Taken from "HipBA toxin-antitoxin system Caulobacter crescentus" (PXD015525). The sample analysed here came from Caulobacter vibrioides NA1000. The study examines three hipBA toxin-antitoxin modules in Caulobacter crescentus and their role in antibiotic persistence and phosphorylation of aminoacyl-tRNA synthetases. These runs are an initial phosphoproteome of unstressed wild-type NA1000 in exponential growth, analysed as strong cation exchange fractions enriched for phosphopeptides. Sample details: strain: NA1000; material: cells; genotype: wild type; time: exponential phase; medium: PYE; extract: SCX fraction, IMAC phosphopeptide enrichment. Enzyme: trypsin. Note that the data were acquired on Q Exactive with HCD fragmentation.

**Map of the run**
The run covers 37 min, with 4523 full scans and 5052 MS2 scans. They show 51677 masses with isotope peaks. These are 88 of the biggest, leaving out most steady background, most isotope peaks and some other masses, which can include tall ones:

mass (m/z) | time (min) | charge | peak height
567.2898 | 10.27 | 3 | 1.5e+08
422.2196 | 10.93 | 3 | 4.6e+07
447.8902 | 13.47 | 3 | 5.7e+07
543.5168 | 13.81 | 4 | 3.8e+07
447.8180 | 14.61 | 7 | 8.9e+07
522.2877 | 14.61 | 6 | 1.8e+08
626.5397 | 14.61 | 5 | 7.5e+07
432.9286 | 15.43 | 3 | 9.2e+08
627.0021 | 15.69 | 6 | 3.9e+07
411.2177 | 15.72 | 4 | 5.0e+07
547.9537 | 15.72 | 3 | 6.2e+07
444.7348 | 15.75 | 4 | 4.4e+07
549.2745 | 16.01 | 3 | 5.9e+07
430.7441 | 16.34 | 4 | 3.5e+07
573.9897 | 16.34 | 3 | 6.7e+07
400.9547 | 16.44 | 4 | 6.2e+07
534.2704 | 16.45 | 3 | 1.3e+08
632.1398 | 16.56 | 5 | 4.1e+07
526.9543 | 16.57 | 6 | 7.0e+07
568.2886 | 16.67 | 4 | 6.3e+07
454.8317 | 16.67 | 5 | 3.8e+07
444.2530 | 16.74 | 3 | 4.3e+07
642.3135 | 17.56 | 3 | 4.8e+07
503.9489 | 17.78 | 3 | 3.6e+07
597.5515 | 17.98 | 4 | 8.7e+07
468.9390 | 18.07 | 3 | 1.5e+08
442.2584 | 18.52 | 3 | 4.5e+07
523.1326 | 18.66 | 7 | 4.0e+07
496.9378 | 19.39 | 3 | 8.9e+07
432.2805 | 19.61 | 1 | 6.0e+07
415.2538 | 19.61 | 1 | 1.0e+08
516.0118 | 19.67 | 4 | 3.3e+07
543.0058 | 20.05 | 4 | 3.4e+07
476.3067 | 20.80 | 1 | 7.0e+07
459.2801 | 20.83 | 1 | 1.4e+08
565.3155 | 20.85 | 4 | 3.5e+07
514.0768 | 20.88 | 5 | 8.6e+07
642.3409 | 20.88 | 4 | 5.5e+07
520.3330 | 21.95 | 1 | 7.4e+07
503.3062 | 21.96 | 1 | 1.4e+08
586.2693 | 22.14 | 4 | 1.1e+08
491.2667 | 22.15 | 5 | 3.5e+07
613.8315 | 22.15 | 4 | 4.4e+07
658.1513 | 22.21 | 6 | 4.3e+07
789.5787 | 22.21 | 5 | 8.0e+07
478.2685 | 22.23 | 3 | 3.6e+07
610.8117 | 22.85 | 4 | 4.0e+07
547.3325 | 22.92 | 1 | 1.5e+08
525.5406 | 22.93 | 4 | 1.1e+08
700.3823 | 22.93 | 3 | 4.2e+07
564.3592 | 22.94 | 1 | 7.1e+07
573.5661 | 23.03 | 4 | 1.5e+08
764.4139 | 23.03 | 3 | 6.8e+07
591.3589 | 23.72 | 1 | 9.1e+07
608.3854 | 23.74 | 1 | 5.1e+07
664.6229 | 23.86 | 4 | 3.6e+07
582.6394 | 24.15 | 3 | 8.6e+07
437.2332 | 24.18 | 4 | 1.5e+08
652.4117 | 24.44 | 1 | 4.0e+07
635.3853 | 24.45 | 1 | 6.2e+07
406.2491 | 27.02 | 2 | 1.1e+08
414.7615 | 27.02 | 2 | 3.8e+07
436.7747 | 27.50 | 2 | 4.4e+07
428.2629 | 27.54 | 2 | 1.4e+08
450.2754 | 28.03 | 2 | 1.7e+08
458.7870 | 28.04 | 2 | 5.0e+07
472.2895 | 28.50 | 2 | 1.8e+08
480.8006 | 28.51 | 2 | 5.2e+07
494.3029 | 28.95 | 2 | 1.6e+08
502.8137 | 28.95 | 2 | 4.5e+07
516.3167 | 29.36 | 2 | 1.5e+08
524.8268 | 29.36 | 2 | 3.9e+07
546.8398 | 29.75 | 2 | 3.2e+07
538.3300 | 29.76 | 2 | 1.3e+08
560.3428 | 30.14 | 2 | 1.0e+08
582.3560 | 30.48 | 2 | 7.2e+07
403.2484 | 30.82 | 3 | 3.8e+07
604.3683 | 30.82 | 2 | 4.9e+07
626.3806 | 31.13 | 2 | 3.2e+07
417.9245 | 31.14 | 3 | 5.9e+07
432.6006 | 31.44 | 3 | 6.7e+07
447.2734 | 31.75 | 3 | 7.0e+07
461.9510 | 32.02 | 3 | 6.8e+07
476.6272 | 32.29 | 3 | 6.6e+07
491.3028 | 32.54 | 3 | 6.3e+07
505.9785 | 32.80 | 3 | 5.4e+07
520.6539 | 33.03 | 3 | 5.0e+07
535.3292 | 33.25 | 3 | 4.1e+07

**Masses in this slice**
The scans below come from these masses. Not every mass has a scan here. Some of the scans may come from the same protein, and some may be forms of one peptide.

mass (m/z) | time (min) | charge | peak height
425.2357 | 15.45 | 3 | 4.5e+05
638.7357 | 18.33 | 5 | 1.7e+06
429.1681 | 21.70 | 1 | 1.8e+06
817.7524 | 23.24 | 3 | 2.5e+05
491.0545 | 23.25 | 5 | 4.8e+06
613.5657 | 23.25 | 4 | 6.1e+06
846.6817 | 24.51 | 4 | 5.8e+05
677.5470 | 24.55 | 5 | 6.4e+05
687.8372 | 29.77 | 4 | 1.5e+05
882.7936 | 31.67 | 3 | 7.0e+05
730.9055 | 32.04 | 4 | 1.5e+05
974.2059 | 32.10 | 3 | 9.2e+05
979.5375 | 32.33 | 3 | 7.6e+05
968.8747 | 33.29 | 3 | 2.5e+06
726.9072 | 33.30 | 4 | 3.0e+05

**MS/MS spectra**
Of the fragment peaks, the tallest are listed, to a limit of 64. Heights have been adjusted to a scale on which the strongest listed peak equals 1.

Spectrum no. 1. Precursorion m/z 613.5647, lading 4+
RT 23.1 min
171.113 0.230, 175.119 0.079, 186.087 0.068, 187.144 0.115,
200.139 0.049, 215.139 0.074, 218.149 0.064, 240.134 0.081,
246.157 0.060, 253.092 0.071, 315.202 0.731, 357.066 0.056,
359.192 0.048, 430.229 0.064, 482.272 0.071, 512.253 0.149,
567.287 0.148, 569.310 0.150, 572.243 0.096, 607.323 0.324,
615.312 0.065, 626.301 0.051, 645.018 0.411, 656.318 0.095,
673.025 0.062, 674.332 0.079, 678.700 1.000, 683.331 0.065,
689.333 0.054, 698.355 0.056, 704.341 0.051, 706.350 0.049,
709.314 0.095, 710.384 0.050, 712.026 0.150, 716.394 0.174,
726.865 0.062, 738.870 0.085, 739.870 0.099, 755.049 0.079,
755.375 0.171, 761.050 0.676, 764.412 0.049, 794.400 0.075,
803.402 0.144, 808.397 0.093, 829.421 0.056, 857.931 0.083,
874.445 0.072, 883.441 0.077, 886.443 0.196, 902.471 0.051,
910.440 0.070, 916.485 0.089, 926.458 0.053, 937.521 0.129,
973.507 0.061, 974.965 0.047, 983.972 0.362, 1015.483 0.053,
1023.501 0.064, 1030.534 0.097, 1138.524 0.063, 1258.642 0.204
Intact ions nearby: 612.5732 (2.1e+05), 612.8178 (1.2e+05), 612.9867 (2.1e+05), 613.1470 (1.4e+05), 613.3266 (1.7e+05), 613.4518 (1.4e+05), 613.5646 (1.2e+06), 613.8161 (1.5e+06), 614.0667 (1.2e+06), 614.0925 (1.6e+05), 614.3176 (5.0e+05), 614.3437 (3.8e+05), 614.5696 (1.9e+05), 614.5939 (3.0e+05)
Ions assigned: 315.202 -> y3, 761.050 -> y20(3+), 171.113 -> b2, 886.443 -> y8, 712.026 -> y19(3+), 512.253 -> y9(2+), 567.287 -> y5, 803.402 -> b15-NH3(2+), 739.870 -> y13(2+), 674.332 -> y18(3+), 874.445 -> b8, 683.331 -> y12(2+), 430.229 -> y4, 1023.501 -> y9, 218.149 -> y2, 1138.524 -> y10, 973.507 -> b9, 829.421 -> y7, 626.301 -> y11(2+), 200.139 -> y2-H2O
Ranked matches:
1. AVFLDRDGVLNIDHGYVHDPAK, probability 99%
Source protein: D,D-heptose 1,7-bisphosphate phosphatase (CCNA_03731, A0A0H3CCB7)

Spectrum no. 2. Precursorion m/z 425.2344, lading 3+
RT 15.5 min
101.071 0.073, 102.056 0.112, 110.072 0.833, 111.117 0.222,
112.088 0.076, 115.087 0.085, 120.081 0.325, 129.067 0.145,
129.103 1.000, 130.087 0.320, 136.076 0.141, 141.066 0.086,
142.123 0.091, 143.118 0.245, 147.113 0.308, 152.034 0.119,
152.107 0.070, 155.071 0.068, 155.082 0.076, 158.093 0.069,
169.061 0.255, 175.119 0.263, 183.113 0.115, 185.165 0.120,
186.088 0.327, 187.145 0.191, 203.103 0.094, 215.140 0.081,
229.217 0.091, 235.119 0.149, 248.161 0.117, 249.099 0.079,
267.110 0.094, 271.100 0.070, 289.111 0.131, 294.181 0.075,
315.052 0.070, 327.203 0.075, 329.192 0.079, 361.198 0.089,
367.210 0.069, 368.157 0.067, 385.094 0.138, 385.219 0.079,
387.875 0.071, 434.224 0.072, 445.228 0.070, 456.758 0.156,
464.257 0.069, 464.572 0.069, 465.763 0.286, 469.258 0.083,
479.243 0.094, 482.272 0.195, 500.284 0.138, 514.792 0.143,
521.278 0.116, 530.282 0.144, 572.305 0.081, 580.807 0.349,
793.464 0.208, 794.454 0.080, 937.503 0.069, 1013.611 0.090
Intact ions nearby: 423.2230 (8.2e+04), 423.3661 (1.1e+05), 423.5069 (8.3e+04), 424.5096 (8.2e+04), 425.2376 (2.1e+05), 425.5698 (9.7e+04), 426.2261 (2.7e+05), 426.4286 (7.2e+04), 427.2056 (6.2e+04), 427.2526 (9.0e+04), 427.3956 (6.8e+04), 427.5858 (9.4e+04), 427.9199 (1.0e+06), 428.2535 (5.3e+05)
Ions assigned: 129.103 -> y1-H2O, 110.072 -> immonium H, 580.807 -> y9(2+), 120.081 -> immonium F, 130.087 -> y1-NH3, 147.113 -> y1, 465.763 -> y7(2+), 793.464 -> y6, 187.145 -> a2, 456.758 -> y7-H2O(2+), 530.282 -> y8(2+), 500.284 -> TERL internal, 521.278 -> y8-H2O(2+), 102.056 -> immonium E, 215.140 -> b2, 112.088 -> immonium R-NH3, 294.181 -> y2, 434.224 -> b7(2+), 368.157 -> TEH internal
Ranked matches:
1. LTEHTERLFK, probability 99%
Source protein: Branched-chain-amino-acid aminotransferase (ilvE, A0A0H3CB77)

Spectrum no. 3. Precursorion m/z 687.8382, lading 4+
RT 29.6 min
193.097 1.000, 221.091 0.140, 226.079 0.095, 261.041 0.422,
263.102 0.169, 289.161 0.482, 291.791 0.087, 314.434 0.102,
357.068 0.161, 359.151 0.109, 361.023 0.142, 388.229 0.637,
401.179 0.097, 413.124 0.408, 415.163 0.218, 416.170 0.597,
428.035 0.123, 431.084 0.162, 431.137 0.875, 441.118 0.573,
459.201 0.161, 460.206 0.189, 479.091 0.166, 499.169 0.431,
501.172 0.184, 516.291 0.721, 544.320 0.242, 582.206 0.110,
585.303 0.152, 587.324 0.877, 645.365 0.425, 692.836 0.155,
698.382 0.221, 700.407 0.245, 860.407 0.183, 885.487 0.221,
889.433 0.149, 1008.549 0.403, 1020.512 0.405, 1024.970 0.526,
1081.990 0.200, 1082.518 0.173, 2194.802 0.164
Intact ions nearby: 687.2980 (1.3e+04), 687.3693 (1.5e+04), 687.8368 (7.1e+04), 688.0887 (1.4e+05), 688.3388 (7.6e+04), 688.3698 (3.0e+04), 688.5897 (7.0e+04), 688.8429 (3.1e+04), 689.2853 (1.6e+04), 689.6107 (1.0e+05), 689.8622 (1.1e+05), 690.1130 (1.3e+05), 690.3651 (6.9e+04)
Ions assigned: 193.097 -> a2, 587.324 -> y6, 516.291 -> y5, 388.229 -> y4, 1024.970 -> b18(2+), 289.161 -> y3, 700.407 -> y7, 885.487 -> y9, 221.091 -> b2
Ranked matches:
1. GYFDEPALERFHAAMQGQLAQVGGR, probability 90%
Source protein: D,D-heptose 1,7-bisphosphate phosphatase (CCNA_03731, A0A0H3CCB7)

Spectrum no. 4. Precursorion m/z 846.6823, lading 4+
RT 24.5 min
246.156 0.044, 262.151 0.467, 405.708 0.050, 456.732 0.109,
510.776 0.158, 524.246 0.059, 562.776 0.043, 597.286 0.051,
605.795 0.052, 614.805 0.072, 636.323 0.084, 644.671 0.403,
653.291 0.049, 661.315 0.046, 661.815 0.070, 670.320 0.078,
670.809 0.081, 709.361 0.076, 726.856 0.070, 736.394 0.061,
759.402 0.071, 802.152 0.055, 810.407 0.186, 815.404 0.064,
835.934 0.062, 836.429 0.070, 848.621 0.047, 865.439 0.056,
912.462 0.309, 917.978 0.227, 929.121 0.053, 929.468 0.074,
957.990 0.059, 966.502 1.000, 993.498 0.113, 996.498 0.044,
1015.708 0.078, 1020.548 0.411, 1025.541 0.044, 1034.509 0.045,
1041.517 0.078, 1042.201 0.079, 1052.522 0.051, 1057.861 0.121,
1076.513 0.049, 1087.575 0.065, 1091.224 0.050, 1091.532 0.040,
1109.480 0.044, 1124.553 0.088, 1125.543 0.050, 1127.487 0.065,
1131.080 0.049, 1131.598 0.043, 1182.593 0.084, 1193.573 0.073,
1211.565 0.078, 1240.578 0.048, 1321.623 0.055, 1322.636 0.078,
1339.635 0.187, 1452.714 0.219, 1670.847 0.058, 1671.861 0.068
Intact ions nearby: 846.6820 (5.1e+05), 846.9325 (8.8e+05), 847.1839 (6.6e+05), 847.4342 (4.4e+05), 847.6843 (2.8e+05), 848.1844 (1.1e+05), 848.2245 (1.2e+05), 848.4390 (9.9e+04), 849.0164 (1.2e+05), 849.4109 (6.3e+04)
Ions assigned: 966.502 -> y17(2+), 262.151 -> y2, 1020.548 -> y9, 644.671 -> y17(3+), 917.978 -> y16(2+), 1452.714 -> b13, 1339.635 -> b12, 810.407 -> y7, 510.776 -> y9(2+), 1057.861 -> y28(3+), 993.498 -> b9, 1124.553 -> b10, 1182.593 -> b21(2+), 1211.565 -> b11, 670.320 -> b12(2+), 1041.517 -> b28(3+), 1322.636 -> b12-H2O iso1, 709.361 -> y6, 1193.573 -> b11-H2O, 759.402 -> y13-H2O(2+), 661.815 -> b12-NH3(2+), 726.856 -> b13(2+), 815.404 -> b15-NH3(2+), 736.394 -> b7, 524.246 -> y4, 957.990 -> y17-NH3(2+), 865.439 -> b8, 1321.623 -> b12-H2O, 929.121 -> y24(3+), 597.286 -> b11-H2O(2+), 405.708 -> y7(2+), 661.315 -> b12-H2O(2+), 562.776 -> b10(2+)
Ranked matches:
1. LVADTVHEQMSQLPPTTRPFDPITGKFDSR, probability 99%
Source protein: Parvulin-like PPIase (CCNA_01971, A0A0H3C975)

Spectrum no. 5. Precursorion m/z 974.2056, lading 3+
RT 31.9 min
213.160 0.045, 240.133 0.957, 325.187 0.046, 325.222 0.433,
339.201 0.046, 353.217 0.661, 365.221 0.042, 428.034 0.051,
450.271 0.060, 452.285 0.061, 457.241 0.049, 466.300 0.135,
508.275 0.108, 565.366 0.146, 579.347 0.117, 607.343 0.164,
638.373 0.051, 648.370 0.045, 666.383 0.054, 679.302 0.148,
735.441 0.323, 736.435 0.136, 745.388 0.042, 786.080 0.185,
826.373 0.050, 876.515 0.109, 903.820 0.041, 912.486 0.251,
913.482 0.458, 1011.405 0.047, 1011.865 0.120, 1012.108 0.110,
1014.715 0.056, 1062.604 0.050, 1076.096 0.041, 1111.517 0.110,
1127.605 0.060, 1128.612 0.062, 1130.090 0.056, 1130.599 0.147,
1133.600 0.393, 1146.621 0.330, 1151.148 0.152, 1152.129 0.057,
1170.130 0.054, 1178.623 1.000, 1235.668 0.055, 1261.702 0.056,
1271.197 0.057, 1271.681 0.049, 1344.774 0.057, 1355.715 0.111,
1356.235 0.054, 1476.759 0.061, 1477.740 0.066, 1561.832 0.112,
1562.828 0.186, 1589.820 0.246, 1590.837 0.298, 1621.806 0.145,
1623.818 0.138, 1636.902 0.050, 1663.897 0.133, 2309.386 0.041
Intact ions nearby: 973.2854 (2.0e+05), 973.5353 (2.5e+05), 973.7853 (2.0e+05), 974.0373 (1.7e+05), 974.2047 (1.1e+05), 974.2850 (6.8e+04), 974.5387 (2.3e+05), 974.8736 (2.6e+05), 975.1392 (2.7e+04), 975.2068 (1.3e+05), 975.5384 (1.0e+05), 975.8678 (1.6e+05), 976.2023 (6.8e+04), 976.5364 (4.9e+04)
Ions assigned: 1178.623 -> y21(2+), 1146.621 -> y21-CH4SO(2+), 679.302 -> y6, 1130.599 -> y20(2+) iso1, 565.366 -> b6, 1621.806 -> y14, 1111.517 -> y9, 452.285 -> b5, 1130.090 -> y20(2+), 826.373 -> y7, 213.160 -> b2
Ranked matches:
1. IVPAALPPLAEVKPQLTAVWFGQEM[Oxidation]AK, probability 90%
Source protein: Parvulin-like PPIase (CCNA_01971, A0A0H3C975)

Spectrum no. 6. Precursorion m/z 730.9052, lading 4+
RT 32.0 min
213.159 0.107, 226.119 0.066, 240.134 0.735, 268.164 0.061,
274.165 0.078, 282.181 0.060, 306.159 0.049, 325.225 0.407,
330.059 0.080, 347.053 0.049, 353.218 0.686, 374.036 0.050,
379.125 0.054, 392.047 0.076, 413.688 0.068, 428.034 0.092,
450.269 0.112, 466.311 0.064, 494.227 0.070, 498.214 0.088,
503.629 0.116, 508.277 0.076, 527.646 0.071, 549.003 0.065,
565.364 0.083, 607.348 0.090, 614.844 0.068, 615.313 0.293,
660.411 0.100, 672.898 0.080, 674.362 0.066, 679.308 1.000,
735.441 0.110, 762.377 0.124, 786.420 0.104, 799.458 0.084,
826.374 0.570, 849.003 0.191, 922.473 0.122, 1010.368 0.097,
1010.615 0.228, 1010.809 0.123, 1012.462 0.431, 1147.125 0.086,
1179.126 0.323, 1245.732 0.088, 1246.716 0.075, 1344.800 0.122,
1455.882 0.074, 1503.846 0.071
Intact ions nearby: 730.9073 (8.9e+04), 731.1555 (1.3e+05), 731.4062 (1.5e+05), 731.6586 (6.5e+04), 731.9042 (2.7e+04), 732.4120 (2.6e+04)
The same neutral mass as scan 5, at another charge and at about the same time. Shared peaks include scan 5's b2, b6, y6 and y7.
Ions assigned: 679.308 -> y6, 240.134 -> PAA internal, 353.218 -> PAAL internal, 826.374 -> y7, 1012.462 -> y8, 325.225 -> VKP internal, 615.313 -> y6-CH4SO, 762.377 -> y7-CH4SO, 450.269 -> PAALP internal, 213.159 -> b2, 607.348 -> PPLAEV internal, 498.214 -> y8-NH3(2+), 565.364 -> b6, 508.277 -> PPLAE internal, 494.227 -> y4, 413.688 -> y7(2+), 268.164 -> VPA internal, 282.181 -> ALP internal
Ranked matches:
1. IVPAALPPLAEVKPQLTAVWFGQEM[Oxidation]AK, probability 60%
Source protein: Parvulin-like PPIase (CCNA_01971, A0A0H3C975), if the peptide is right

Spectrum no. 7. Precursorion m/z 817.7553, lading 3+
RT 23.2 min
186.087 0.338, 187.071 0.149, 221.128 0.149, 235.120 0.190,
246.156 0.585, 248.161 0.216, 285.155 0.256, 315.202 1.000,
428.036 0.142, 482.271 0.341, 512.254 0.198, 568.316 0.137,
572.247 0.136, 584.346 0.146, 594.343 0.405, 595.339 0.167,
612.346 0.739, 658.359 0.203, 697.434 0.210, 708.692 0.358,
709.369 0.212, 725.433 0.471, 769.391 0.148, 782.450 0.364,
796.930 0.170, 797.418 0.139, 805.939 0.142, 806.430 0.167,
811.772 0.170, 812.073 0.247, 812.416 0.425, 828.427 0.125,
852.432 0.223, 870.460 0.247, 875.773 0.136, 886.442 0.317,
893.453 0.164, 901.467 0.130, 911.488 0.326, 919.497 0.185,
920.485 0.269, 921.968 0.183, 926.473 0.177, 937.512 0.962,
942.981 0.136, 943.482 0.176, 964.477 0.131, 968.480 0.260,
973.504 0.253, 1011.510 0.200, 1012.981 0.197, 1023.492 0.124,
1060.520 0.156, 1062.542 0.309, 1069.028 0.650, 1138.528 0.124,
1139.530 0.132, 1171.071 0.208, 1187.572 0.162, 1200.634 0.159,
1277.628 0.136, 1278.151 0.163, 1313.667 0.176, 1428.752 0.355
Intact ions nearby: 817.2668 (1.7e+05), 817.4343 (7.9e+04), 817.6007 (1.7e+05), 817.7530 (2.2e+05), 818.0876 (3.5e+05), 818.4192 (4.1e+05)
Same neutral mass as scan 1, in a different charge state and at about the same time. Recurring here: that scan's b9, y3, y8, y9, y9(2+) and y10.
Ions assigned: 315.202 -> y3, 1069.028 -> b19(2+), 1428.752 -> b13, 886.442 -> y8, 973.504 -> b9, 812.073 -> prec-NH3(3+), 1011.510 -> b18(2+), 512.254 -> y9(2+), 943.482 -> b17(2+) iso1, 893.453 -> b16(2+), 1200.634 -> b11, 1060.520 -> b19-NH3(2+), 942.981 -> b17(2+), 1139.530 -> y10 iso1, 1138.528 -> y10, 1023.492 -> y9
Ranked matches:
1. AVFLDRDGVLNIDHGYVHDPAK, probability 90%
Source protein: D,D-heptose 1,7-bisphosphate phosphatase (CCNA_03731, A0A0H3CCB7)

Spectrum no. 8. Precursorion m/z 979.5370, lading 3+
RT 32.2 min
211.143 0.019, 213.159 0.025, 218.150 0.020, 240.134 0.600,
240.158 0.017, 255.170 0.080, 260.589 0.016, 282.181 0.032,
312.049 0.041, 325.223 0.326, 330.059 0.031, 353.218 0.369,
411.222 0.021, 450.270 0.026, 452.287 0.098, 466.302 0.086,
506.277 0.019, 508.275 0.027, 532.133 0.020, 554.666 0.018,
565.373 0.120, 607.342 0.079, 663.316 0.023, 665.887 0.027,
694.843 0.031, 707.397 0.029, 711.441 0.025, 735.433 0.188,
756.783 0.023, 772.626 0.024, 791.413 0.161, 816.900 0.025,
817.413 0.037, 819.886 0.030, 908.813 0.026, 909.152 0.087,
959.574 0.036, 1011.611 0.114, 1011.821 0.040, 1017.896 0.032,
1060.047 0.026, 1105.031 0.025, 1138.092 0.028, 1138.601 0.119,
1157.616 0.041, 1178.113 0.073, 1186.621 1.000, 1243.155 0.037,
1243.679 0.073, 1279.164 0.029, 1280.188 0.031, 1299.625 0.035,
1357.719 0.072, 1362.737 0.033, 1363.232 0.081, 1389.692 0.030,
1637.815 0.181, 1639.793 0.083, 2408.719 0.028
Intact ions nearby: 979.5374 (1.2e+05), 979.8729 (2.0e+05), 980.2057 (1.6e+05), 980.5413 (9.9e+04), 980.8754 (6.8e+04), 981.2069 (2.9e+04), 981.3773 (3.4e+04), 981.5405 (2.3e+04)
Ions assigned: 1186.621 -> y21(2+), 240.134 -> PAA internal, 353.218 -> PAAL internal, 325.223 -> VKP internal, 1637.815 -> y14, 565.373 -> b6, 452.287 -> b5, 1363.232 -> y25(2+) iso1, 607.342 -> PPLAEV internal, 1178.113 -> y21-NH3(2+), 1243.155 -> y22(2+), 1299.625 -> y11, 1362.737 -> y25(2+), 282.181 -> ALP internal, 1138.092 -> y20(2+), 508.275 -> PPLAE internal, 450.270 -> PAALP internal, 213.159 -> b2, 663.316 -> y6, 411.222 -> PLAE internal, 218.150 -> y2
Ranked matches:
1. IVPAALPPLAEVKPQLTAVW[Dioxidation]FGQEMAK, probability 35%
Source protein: Parvulin-like PPIase (CCNA_01971, A0A0H3C975), if the peptide is right

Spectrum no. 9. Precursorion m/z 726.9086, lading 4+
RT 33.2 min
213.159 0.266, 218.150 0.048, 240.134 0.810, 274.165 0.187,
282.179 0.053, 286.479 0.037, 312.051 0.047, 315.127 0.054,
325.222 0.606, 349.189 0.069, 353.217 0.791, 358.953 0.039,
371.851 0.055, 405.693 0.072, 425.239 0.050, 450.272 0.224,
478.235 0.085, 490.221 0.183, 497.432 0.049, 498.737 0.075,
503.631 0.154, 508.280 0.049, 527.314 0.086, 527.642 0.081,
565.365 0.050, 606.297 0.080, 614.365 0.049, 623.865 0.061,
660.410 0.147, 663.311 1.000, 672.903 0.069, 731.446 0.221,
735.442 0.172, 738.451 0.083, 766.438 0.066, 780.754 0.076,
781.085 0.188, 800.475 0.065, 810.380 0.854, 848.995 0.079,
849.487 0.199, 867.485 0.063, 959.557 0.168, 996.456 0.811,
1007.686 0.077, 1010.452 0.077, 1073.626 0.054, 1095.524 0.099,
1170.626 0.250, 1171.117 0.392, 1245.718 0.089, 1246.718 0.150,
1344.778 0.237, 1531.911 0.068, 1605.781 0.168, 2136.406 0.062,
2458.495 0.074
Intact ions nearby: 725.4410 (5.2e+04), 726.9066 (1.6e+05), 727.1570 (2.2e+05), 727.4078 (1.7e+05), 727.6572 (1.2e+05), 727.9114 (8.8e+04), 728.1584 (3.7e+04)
Relative to scan 5, this peptide measures about 15.99 Da lighter. The peaks in common include that scan's b2 and b6. Shifted by that mass, divided by the ion's charge: that scan's y6 to 663.311, y7 to 810.380, y9 to 1095.524, y21(2+) to 1170.626.
Ions assigned: 663.311 -> y6, 810.380 -> y7, 996.456 -> y8, 240.134 -> PAA internal, 353.217 -> PAAL internal, 325.222 -> VKP internal, 213.159 -> b2, 1170.626 -> y21(2+), 450.272 -> PAALP internal, 781.085 -> y21(3+) iso1, 490.221 -> y8-NH3(2+), 1605.781 -> y14, 1095.524 -> y9, 478.235 -> y4, 606.297 -> y5, 780.754 -> y21(3+), 498.737 -> y8(2+), 405.693 -> y7(2+), 349.189 -> y3, 315.127 -> GQE internal, 282.179 -> ALP internal, 565.365 -> b6, 218.150 -> y2
Ranked matches:
1. IVPAALPPLAEVKPQLTAVWFGQEMAK, probability 90%
Source protein: Parvulin-like PPIase (CCNA_01971, A0A0H3C975)

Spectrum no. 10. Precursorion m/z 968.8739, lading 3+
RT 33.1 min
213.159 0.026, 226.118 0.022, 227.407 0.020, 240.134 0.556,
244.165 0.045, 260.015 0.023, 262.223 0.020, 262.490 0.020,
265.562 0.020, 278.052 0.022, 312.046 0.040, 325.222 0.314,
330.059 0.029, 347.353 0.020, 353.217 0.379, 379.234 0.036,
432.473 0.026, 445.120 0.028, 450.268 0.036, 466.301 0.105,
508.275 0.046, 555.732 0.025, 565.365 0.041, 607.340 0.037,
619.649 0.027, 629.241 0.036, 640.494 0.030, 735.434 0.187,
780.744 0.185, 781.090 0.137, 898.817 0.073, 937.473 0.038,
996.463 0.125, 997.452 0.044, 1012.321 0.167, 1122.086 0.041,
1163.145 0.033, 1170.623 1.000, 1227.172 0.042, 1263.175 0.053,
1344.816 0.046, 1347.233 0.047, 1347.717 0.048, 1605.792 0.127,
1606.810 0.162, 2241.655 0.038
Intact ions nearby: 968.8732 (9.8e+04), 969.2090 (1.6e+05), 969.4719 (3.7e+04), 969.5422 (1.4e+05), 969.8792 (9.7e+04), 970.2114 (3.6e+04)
The same neutral mass as scan 9, in a different charge state and at about the same time. Shared peaks include that scan's b2, b6, y8, y14 and y21(2+).
Ions assigned: 1170.623 -> y21(2+), 240.134 -> PAA internal, 353.217 -> PAAL internal, 325.222 -> VKP internal, 1605.792 -> y14, 996.463 -> y8, 508.275 -> PPLAE internal, 1227.172 -> y22(2+), 1122.086 -> y20(2+), 565.365 -> b6, 607.340 -> PPLAEV internal, 379.234 -> ALPP internal, 450.268 -> PAALP internal, 213.159 -> b2
Ranked matches:
1. IVPAALPPLAEVKPQLTAVWFGQEMAK, probability 60%
Source protein: Parvulin-like PPIase (CCNA_01971, A0A0H3C975), if the peptide is right

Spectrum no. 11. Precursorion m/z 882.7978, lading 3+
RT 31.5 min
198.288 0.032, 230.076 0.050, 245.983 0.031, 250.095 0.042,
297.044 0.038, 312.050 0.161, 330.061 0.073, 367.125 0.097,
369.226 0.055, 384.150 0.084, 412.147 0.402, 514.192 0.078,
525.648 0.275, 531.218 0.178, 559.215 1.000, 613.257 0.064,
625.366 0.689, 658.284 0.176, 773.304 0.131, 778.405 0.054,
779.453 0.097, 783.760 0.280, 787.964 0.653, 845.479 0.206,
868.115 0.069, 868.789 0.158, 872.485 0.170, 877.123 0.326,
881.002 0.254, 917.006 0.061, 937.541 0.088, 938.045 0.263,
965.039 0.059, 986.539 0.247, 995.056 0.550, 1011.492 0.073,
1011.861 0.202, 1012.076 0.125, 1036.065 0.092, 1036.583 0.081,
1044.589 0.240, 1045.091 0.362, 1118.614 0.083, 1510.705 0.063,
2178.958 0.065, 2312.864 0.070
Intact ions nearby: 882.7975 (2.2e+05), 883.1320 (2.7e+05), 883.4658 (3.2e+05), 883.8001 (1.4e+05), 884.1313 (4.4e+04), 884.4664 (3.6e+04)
Ions assigned: 559.215 -> b5, 787.964 -> y14(2+), 995.056 -> y18(2+), 412.147 -> b4, 1045.091 -> y19(2+) iso1, 877.123 -> prec-NH3(3+), 783.760 -> y21(3+), 881.002 -> y16(2+), 986.539 -> y18-NH3(2+), 1044.589 -> y19(2+), 845.479 -> y15(2+), 531.218 -> a5, 658.284 -> b6, 872.485 -> y16-NH3(2+), 773.304 -> b7, 779.453 -> y14-NH3(2+), 937.541 -> y17(2+), 384.150 -> a4, 369.226 -> y3, 230.076 -> DN internal
Ranked matches:
1. [Gln->pyro-Glu]-QADNFVDLADLGNIIGRPQRTPPR, probability 90%
Source protein: NYN domain protein (CCNA_01619, A0A0H3C8E5)

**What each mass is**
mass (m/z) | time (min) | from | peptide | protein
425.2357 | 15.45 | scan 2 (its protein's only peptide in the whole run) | LTEHTERLFK | ilvE (rests on one peptide)
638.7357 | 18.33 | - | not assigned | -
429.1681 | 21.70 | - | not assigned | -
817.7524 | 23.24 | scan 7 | AVFLDRDGVLNIDHGYVHDPAK | D,D-heptose 1,7-bisphosphate phosphatase (A0A0H3CCB7)
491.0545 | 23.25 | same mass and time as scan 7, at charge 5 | AVFLDRDGVLNIDHGYVHDPAK | D,D-heptose 1,7-bisphosphate phosphatase (A0A0H3CCB7)
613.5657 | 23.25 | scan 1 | AVFLDRDGVLNIDHGYVHDPAK | D,D-heptose 1,7-bisphosphate phosphatase (A0A0H3CCB7)
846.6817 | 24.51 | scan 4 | LVADTVHEQMSQLPPTTRPFDPITGKFDSR | Parvulin-like PPIase (A0A0H3C975)
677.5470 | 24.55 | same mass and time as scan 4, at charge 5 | LVADTVHEQMSQLPPTTRPFDPITGKFDSR | Parvulin-like PPIase (A0A0H3C975)
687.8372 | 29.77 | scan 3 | GYFDEPALERFHAAMQGQLAQVGGR | D,D-heptose 1,7-bisphosphate phosphatase (A0A0H3CCB7)
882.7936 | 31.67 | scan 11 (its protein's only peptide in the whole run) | [Gln->pyro-Glu]-QADNFVDLADLGNIIGRPQRTPPR | NYN domain protein (A0A0H3C8E5) (rests on one peptide)
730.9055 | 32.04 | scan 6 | IVPAALPPLAEVKPQLTAVWFGQEM[Oxidation]AK (uncertain) | Parvulin-like PPIase (A0A0H3C975), if the peptide is right
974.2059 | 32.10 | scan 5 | IVPAALPPLAEVKPQLTAVWFGQEM[Oxidation]AK | Parvulin-like PPIase (A0A0H3C975)
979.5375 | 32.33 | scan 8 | IVPAALPPLAEVKPQLTAVW[Dioxidation]FGQEMAK (only a guess) | Parvulin-like PPIase (A0A0H3C975), if the peptide is right
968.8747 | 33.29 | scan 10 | IVPAALPPLAEVKPQLTAVWFGQEMAK (uncertain) | Parvulin-like PPIase (A0A0H3C975), if the peptide is right
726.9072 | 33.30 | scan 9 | IVPAALPPLAEVKPQLTAVWFGQEMAK | Parvulin-like PPIase (A0A0H3C975)

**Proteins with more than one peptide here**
- Scans 1, 3 and 7: 2 peptides of D,D-heptose 1,7-bisphosphate phosphatase (CCNA_03731, A0A0H3CCB7). These scans cover residues 12-33 and 66-90 of its 181 residues.
- Scans 4, 5 and 9: 2 peptides of Parvulin-like PPIase (CCNA_01971, A0A0H3C975). These scans cover residues 113-142 and 472-498 of its 654 residues. Scans 6, 8 and 10 may belong here too.